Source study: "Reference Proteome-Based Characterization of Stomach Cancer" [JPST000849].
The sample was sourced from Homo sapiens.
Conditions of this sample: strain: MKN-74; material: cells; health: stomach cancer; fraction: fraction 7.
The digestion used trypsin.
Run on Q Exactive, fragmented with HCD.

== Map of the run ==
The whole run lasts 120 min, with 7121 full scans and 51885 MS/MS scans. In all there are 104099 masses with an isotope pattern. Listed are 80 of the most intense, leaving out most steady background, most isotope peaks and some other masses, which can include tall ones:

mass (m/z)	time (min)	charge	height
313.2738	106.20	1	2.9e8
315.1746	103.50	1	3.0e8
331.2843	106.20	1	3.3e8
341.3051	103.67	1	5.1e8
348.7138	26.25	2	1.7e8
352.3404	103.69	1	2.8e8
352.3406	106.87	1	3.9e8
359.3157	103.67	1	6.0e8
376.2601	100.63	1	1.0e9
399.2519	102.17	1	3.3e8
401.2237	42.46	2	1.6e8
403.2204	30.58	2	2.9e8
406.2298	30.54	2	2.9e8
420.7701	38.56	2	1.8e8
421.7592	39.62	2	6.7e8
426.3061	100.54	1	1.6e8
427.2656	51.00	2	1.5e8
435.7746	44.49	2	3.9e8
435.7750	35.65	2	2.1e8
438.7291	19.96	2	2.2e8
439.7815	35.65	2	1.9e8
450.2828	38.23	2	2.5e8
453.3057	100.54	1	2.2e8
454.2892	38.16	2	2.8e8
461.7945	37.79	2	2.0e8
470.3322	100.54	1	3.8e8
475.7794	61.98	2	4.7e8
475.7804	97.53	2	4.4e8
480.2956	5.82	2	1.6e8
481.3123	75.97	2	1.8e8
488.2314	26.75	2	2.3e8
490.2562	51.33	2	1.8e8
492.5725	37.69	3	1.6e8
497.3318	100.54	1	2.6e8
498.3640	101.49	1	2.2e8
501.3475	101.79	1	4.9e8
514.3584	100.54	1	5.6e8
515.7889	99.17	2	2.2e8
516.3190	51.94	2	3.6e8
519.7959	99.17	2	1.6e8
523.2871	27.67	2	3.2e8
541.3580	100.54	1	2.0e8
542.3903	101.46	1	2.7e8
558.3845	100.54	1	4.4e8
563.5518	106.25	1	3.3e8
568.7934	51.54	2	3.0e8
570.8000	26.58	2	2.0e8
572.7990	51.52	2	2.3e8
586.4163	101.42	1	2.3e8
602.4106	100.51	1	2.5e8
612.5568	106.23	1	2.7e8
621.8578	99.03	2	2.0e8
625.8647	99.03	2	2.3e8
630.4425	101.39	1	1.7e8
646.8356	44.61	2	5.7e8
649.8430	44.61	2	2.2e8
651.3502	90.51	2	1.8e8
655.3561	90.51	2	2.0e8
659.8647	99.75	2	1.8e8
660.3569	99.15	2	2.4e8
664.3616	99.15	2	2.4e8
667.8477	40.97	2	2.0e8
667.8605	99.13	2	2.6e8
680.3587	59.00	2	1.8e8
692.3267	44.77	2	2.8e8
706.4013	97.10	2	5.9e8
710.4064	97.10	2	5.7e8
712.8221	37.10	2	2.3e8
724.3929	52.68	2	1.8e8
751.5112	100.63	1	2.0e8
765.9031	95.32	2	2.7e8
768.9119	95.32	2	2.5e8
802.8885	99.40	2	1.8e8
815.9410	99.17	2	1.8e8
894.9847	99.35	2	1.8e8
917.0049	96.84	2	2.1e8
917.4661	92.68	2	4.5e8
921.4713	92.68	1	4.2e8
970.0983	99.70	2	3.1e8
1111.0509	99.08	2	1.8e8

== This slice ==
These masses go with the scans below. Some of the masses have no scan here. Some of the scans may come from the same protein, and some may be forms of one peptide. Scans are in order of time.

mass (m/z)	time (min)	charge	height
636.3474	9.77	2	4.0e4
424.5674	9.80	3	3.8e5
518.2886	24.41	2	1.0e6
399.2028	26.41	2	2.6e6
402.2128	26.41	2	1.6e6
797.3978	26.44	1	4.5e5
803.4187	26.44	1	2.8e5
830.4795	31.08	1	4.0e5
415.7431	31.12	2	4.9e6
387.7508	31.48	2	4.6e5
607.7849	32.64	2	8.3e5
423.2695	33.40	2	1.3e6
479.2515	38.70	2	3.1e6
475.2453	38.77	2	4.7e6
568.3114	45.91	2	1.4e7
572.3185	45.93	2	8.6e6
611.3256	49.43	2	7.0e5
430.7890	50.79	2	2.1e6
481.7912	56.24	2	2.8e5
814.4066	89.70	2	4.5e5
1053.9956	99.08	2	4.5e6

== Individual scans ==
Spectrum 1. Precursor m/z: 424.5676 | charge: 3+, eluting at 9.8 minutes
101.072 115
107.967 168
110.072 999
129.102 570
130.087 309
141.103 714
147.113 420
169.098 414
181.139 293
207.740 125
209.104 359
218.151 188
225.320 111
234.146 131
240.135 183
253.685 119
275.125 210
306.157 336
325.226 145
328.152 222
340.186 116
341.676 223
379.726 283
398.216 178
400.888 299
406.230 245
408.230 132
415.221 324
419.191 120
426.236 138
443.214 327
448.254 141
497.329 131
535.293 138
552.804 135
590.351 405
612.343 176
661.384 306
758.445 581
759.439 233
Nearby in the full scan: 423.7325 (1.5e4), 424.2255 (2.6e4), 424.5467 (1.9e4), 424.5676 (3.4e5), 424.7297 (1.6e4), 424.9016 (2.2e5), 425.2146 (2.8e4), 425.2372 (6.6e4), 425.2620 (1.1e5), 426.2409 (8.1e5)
Assignments: 147.11 y1, 218.15 y2, 406.23 y4, 590.35 y6, 661.38 y7, 758.45 y8, 379.73 y8++, 448.25 y9++, 400.89 y12+++, 169.10 b2, 240.14 b3, 306.16 b6++, 341.68 b7++, 129.10 y1-H2O, 130.09 y1-NH3, 141.10 a2, 209.10 int AH, 275.13 int HH, 443.21 int PAHH, 110.07 imm(H)
Suggested sequence: APAHHPAAISTAK
Match probability: 99%
Source protein: RRP12-like protein (RRP12, Q5JTH9)

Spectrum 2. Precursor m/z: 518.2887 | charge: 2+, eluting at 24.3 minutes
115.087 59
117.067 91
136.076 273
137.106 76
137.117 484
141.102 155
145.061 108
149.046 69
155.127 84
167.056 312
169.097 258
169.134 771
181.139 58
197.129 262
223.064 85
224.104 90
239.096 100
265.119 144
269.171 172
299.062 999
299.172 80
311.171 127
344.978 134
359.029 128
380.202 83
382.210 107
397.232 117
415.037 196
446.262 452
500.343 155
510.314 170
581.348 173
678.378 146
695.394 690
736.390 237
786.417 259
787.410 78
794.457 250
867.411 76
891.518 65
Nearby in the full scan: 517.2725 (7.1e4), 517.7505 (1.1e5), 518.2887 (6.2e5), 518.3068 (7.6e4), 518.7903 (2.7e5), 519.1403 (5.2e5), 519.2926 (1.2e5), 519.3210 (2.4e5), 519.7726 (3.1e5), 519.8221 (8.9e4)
Assignments: 155.13 y1, 269.17 y2, 397.23 y3, 510.31 y4, 581.35 y5, 695.39 y6, 794.46 y7, 891.52 y8, 446.26 y8++, 145.06 b2, 137.12 y1-H2O, 380.20 y3-NH3, 224.10 b3-H2O, 117.07 a2, 299.17 int NAL, 311.17 int PVN, 382.21 int PVNA
Suggested sequence: GSPVNALQNK(+8.01)
Match probability: 99%
Source protein: THO complex subunit 2 (THOC2, Q8NI27)

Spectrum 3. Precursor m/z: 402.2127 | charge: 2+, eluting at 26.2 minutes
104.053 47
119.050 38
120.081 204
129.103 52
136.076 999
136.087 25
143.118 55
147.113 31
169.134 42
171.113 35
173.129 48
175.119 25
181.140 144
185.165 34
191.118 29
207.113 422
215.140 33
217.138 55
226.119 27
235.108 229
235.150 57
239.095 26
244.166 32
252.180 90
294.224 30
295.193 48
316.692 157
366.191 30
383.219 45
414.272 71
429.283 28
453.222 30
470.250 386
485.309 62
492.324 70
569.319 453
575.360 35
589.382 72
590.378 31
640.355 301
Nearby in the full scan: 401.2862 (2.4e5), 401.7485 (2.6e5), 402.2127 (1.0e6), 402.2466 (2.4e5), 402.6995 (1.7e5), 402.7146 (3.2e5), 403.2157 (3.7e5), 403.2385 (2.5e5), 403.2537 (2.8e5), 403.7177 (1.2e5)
Assignments: 181.14 y1, 252.18 y2, 383.22 y3, 470.25 y4, 569.32 y5, 640.36 y6, 235.11 b2, 235.15 y2-NH3, 366.19 y3-NH3, 453.22 y4-NH3, 207.11 a2, 143.12 int AV-CO, 171.11 int AV, 104.05 imm(M), 136.08 imm(Y)
Suggested sequence: YAVSMAR(+6.02)
Match probability: 99%
Source protein: Plastin-3 (PLS3, P13797)

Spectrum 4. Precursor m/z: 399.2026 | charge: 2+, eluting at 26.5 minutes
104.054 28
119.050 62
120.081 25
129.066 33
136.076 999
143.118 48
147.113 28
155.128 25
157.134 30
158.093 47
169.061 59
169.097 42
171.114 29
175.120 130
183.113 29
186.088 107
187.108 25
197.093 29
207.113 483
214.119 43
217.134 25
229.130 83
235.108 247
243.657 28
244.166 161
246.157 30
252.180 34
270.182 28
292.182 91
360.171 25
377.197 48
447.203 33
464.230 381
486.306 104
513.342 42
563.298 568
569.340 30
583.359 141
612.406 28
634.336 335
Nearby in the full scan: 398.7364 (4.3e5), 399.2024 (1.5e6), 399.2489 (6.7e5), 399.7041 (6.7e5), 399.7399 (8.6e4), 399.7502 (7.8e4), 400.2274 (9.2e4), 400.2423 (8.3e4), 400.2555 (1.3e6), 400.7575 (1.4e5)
Relative to scan 3, this peptide measures about 6.02 Da lighter. Recurring here: scan 3's b2. Moved by the same mass: scan 3's y1 to 175.12, y2 to 246.16, y3 to 377.20, y4 to 464.23, y5 to 563.30.
Assignments: 175.12 y1, 246.16 y2, 377.20 y3, 464.23 y4, 563.30 y5, 634.34 y6, 235.11 b2, 158.09 y1-NH3, 229.13 y2-NH3, 360.17 y3-NH3, 447.20 y4-NH3, 207.11 a2, 143.12 int AV-CO, 169.10 int VS-H2O, 171.11 int AV, 187.11 int VS, 104.05 imm(M), 136.08 imm(Y)
Suggested sequence: YAVSMAR
Match probability: 99%
Source protein: Plastin-3 (PLS3, P13797)

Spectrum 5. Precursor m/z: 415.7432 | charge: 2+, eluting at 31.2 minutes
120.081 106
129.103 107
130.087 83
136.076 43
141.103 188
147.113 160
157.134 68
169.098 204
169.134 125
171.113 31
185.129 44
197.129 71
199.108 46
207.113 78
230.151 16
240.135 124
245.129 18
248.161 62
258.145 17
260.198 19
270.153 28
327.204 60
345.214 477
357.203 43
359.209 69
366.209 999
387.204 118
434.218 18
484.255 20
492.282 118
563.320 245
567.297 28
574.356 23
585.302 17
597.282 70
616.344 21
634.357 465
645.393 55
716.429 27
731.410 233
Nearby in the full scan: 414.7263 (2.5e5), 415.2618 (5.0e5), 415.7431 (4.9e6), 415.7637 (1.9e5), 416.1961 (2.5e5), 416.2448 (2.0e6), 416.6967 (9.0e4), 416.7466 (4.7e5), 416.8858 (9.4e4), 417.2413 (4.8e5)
Assignments: 147.11 y1, 248.16 y2, 345.21 y3, 492.28 y4, 563.32 y5, 634.36 y6, 731.41 y7, 366.21 y7++, 197.13 b2, 129.10 y1-H2O, 130.09 y1-NH3, 230.15 y2-H2O, 327.20 y3-H2O, 616.34 y6-H2O, 357.20 y7-H2O++, 169.13 a2, 141.10 int PA-CO, 169.10 int PA, 171.11 int PT-CO, 199.11 int PT, 240.14 int PAA, 245.13 int FP, 387.20 int PAAF, 484.26 int PAAFP, 585.30 int PAAFPT, 120.08 imm(F)
Suggested sequence: VPAAFPTK
Match probability: 99%
Source protein: Protein FAM83H (FAM83H, Q6ZRV2)

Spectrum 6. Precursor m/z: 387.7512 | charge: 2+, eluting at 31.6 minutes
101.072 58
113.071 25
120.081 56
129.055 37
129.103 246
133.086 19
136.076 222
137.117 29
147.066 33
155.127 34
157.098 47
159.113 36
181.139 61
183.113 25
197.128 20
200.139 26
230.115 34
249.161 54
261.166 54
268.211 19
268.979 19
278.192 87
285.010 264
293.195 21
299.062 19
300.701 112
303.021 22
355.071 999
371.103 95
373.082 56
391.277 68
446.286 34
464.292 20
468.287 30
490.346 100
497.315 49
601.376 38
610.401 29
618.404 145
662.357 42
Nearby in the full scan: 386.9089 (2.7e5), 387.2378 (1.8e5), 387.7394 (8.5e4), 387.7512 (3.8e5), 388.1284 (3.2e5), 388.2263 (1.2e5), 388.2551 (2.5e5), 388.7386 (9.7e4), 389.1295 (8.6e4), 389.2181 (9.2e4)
Assignments: 181.14 y1, 278.19 y2, 391.28 y3, 490.35 y4, 618.40 y5, 157.10 b2, 497.32 b5, 261.17 y2-NH3, 601.38 y5-NH3, 129.10 a2, 101.07 imm(Q)
Suggested sequence: GVQVLPR(+6.02)
Match probability: 99%
Source protein: Gephyrin (GPHN, Q9NQX3)

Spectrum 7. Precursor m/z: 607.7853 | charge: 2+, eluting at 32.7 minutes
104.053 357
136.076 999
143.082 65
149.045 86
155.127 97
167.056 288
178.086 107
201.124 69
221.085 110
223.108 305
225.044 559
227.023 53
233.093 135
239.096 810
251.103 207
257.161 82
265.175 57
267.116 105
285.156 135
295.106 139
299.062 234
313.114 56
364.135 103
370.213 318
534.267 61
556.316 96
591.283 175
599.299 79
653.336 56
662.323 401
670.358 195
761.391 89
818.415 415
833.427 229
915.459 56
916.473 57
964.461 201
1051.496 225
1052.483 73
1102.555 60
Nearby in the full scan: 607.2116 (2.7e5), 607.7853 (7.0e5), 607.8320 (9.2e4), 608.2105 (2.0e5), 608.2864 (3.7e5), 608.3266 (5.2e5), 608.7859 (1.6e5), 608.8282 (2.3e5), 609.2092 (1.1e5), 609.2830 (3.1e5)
Assignments: 155.13 y1, 370.21 y3, 556.32 y5, 670.36 y6, 833.43 y7, 964.46 y8, 1051.50 y9, 251.10 b2, 265.18 y2-H2O, 653.34 y6-NH3, 233.09 b2-H2O, 364.14 b3-H2O, 223.11 a2, 104.05 imm(M), 136.08 imm(Y)
Suggested sequence: YSMYNSVSQK(+8.01)
Match probability: 99%
Source protein: Cap-specific mRNA (nucleoside-2'-O-)-methyltransferase 1 (CMTR1, Q8N1G2)

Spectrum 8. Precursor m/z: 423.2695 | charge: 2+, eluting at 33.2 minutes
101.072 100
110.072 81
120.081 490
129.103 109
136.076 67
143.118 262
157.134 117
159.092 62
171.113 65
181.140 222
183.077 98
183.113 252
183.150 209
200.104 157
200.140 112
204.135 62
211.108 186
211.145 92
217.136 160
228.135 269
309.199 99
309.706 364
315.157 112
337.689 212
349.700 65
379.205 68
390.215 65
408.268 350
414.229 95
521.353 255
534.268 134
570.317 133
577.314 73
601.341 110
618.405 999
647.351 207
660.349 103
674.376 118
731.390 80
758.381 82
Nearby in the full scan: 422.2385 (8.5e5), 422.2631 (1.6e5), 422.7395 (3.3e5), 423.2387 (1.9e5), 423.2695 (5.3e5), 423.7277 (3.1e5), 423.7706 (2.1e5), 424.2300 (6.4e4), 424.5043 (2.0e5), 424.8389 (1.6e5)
Assignments: 181.14 y1, 309.20 y2, 408.27 y3, 521.35 y4, 618.41 y5, 309.71 y5++, 228.14 b2, 211.11 b2-NH3, 200.14 a2, 183.15 int PL-CO, 211.15 int PL, 101.07 imm(Q)
Suggested sequence: LNPLVQR(+6.02)
Match probability: 99%
Source protein: Protein FAM83H (FAM83H, Q6ZRV2)

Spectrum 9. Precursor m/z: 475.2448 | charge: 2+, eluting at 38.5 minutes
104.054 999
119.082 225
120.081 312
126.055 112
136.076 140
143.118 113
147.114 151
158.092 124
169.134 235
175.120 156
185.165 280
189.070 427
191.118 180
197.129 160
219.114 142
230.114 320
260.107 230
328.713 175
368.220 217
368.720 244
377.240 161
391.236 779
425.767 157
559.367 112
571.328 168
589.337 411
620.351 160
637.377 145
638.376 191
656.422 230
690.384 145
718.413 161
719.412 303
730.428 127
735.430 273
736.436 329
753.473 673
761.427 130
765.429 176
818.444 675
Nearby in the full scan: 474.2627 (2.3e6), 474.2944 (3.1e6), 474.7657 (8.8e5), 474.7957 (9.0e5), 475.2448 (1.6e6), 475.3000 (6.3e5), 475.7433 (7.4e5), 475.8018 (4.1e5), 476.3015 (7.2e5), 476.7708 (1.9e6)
Assignments: 147.11 y1, 391.24 y3, 589.34 y5, 690.38 y6, 761.43 y7, 818.44 y8, 189.07 b2, 260.11 b3, 571.33 y5-H2O, 230.11 int GAT, 104.05 imm(M), 120.08 imm(F)
Suggested sequence: MGATPTPFK
Match probability: 99%
Source protein: Tight junction protein 2 (TJP2, Q9UDY2)

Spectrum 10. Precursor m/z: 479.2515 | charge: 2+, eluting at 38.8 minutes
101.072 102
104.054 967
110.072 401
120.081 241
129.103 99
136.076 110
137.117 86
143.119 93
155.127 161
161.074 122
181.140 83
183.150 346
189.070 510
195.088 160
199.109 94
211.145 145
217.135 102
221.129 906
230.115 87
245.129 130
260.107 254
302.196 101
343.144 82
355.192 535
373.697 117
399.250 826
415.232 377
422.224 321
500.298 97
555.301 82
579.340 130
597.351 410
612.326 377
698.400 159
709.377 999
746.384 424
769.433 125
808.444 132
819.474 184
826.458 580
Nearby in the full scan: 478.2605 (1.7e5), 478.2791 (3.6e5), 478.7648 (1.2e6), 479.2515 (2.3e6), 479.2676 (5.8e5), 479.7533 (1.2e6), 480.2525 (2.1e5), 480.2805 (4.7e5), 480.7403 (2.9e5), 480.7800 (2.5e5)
Against scan 9, the neutral mass is about 8.01 Da heavier. Shared peaks include that scan's b2 and b3. Moved by the same mass: that scan's y1 to 155.13, y3 to 399.25, y5 to 597.35, y6 to 698.40, y7 to 769.43.
Assignments: 155.13 y1, 302.20 y2, 399.25 y3, 500.30 y4, 597.35 y5, 698.40 y6, 769.43 y7, 826.46 y8, 189.07 b2, 260.11 b3, 137.12 y1-H2O, 579.34 y5-H2O, 808.44 y8-H2O, 343.14 b4-H2O, 161.07 a2, 199.11 int TP, 217.14 int PF-CO, 230.12 int GAT, 245.13 int PF, 104.05 imm(M), 120.08 imm(F)
Suggested sequence: MGATPTPFK(+8.01)
Match probability: 99%
Source protein: Tight junction protein 2 (TJP2, Q9UDY2)

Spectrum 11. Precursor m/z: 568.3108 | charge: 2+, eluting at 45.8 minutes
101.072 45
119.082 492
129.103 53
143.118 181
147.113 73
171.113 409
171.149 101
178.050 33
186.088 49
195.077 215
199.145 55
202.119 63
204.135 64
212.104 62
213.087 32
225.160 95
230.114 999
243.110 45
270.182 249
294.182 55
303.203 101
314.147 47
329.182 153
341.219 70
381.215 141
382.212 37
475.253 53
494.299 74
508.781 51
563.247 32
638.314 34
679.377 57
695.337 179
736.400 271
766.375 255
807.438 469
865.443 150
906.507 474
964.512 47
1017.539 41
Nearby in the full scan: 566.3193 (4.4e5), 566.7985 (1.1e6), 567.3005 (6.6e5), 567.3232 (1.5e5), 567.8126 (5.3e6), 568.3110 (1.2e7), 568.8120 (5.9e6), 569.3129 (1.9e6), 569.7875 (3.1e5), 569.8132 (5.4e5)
Assignments: 147.11 y1, 294.18 y2, 381.22 y3, 494.30 y4, 679.38 y6, 736.40 y7, 807.44 y8, 906.51 y9, 230.11 b2, 329.18 b3, 129.10 y1-H2O, 1017.54 y10-NH3, 508.78 y10-H2O++, 212.10 b2-H2O, 213.09 b2-NH3, 382.21 b4-H2O, 202.12 a2, 143.12 int VA-CO, 171.11 int VA, 186.09 int GQ, 243.11 int GGQ, 314.15 int AGGQ, 101.07 imm(Q)
Suggested sequence: TQVAGGQLSFK
Match probability: 99%
Source protein: Ran GTPase-activating protein 1 (RANGAP1, P46060)

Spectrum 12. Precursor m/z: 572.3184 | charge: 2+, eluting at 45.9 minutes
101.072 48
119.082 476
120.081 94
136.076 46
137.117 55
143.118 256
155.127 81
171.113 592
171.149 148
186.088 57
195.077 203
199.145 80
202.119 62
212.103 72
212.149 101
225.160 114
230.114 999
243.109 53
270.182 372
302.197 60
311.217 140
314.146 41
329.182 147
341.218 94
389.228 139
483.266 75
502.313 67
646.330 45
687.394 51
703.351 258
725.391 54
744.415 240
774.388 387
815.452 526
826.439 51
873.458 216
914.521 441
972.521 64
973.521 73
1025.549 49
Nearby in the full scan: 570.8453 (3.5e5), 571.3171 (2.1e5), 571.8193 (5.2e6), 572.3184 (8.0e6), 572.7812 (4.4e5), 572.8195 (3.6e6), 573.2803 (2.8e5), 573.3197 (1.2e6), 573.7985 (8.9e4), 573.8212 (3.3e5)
Compared with scan 11, the neutral mass is about 8.02 Da heavier. The peaks in common include scan 11's b2 and b3. Shifted by that mass: that scan's y1 to 155.13, y2 to 302.20, y3 to 389.23, y4 to 502.31, y6 to 687.39.
Assignments: 155.13 y1, 302.20 y2, 389.23 y3, 502.31 y4, 687.39 y6, 744.42 y7, 815.45 y8, 914.52 y9, 230.11 b2, 329.18 b3, 137.12 y1-H2O, 1025.55 y10-NH3, 212.10 b2-H2O, 202.12 a2, 143.12 int VA-CO, 171.11 int VA, 186.09 int GQ, 243.11 int GGQ, 314.15 int AGGQ, 101.07 imm(Q), 120.08 imm(F)
Suggested sequence: TQVAGGQLSFK(+8.01)
Match probability: 99%
Source protein: Ran GTPase-activating protein 1 (RANGAP1, P46060)

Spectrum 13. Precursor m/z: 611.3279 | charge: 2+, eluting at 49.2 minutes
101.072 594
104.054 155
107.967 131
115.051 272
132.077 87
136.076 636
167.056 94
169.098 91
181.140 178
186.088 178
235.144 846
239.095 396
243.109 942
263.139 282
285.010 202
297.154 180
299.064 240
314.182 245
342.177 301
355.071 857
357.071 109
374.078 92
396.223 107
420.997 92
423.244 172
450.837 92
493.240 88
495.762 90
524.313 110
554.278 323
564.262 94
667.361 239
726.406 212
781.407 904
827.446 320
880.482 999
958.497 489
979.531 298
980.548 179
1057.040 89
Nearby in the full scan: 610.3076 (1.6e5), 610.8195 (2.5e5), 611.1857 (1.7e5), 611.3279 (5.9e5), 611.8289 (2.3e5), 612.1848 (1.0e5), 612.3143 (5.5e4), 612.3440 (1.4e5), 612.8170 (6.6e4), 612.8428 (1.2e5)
Assignments: 181.14 y1, 423.24 y3, 554.28 y4, 667.36 y5, 781.41 y6, 880.48 y7, 979.53 y8, 115.05 b2, 243.11 b3, 342.18 b4, 314.18 a4, 101.07 imm(Q), 104.05 imm(M)
Suggested sequence: GGQVVNLMNQR(+6.02)
Match probability: 99%
Source protein: AP2-associated protein kinase 1 (AAK1, Q2M2I8)

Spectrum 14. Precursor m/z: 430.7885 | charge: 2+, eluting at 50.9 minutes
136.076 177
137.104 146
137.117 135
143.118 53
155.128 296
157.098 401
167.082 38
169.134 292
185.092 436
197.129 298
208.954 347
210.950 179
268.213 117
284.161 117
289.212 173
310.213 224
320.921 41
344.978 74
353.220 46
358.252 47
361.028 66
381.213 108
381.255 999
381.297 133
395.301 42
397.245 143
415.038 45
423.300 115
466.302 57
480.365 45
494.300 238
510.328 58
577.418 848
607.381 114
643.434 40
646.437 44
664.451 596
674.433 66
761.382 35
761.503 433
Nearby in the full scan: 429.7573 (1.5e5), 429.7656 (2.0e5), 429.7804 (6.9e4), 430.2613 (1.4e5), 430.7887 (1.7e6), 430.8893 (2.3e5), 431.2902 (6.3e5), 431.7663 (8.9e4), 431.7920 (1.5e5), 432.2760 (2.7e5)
Assignments: 155.13 y1, 268.21 y2, 381.30 y3, 480.37 y4, 577.42 y5, 289.21 y5++, 664.45 y6, 761.50 y7, 381.26 y7++, 197.13 b2, 284.16 b3, 381.21 b4, 137.12 y1-H2O, 646.44 y6-H2O, 169.13 a2, 353.22 a4, 157.10 int PS-CO, 167.08 int PS-H2O, 185.09 int PS, 310.21 int PVL, 397.25 int SPVL, 423.30 int PVLI, 494.30 int PSPVL, 607.38 int PSPVLI
Suggested sequence: VPSPVLIK(+8.01)
Match probability: 99%
Source protein: RRP12-like protein (RRP12, Q5JTH9)

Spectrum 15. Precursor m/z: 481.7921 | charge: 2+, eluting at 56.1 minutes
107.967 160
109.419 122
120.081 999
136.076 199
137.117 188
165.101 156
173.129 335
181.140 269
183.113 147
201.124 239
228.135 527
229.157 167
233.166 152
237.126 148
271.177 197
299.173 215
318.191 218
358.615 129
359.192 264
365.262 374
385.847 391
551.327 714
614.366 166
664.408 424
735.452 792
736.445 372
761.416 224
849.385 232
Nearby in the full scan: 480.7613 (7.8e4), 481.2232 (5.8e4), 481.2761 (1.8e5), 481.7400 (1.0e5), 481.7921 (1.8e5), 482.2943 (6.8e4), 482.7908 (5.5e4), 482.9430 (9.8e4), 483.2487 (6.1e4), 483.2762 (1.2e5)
Assignments: 181.14 y1, 365.26 y3, 551.33 y5, 664.41 y6, 735.45 y7, 228.14 b3, 299.17 b4, 271.18 a4
Suggested sequence: GAVAIADAIR(+6.02)
Match probability: 99%
Source protein: Ran GTPase-activating protein 1 (RANGAP1, P46060)

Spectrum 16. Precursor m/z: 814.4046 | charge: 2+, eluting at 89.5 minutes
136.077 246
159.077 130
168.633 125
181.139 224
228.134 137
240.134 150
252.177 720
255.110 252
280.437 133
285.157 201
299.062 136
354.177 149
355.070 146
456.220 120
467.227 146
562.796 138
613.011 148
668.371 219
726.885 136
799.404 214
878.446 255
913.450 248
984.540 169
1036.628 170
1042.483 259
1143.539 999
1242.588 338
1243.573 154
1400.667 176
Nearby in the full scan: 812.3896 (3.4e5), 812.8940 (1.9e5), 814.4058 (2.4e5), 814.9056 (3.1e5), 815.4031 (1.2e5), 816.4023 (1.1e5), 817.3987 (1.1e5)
Assignments: 181.14 y1, 252.18 y2, 668.37 y6, 799.40 y7, 913.45 y8, 1042.48 y9, 1143.54 y10, 1242.59 y11, 1400.67 y13, 228.13 b2, 285.16 b3, 159.08 int GT
Suggested sequence: INGTVTENMSLTDAR(+6.02)
Match probability: 99%
Source protein: Tight junction protein 2 (TJP2, Q9UDY2)

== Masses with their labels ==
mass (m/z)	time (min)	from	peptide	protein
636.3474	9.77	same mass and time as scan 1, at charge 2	APAHHPAAISTAK	RRP12
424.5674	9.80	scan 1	APAHHPAAISTAK	RRP12
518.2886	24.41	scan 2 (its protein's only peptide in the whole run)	GSPVNALQNK(+8.01)	THOC2 (rests on one peptide)
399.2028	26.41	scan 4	YAVSMAR	PLS3
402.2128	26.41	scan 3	YAVSMAR(+6.02)	PLS3
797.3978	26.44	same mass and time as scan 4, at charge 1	YAVSMAR	PLS3
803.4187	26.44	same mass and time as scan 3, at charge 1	YAVSMAR(+6.02)	PLS3
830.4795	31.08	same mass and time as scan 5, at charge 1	VPAAFPTK	FAM83H
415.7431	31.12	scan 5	VPAAFPTK	FAM83H
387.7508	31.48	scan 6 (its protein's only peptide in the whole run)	GVQVLPR(+6.02)	GPHN (rests on one peptide)
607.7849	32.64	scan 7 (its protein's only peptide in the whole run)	YSMYNSVSQK(+8.01)	CMTR1 (rests on one peptide)
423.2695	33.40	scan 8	LNPLVQR(+6.02)	FAM83H
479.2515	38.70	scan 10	MGATPTPFK(+8.01)	TJP2
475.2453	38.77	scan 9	MGATPTPFK	TJP2
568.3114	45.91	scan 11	TQVAGGQLSFK	RANGAP1
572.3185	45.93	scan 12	TQVAGGQLSFK(+8.01)	RANGAP1
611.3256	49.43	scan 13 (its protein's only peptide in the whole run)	GGQVVNLMNQR(+6.02)	AAK1 (rests on one peptide)
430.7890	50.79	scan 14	VPSPVLIK(+8.01)	RRP12
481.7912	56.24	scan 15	GAVAIADAIR(+6.02)	RANGAP1
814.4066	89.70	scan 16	INGTVTENMSLTDAR(+6.02)	TJP2
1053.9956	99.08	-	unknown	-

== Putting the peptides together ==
- Scans 1 and 14: 2 peptides of RRP12-like protein (RRP12, Q5JTH9). These scans cover residues 178-185 and 274-286 of its 1297 residues.
- Scans 5 and 8: 2 peptides of Protein FAM83H (FAM83H, Q6ZRV2). These scans cover residues 632-639 and 672-678 of its 1179 residues.
- Scans 9, 10 and 16: 2 peptides of Tight junction protein 2 (TJP2, Q9UDY2). These scans cover residues 353-367 and 452-460 of its 1190 residues.
- Scans 11, 12 and 15: 2 peptides of Ran GTPase-activating protein 1 (RANGAP1, P46060). These scans cover residues 16-26 and 280-289 of its 587 residues.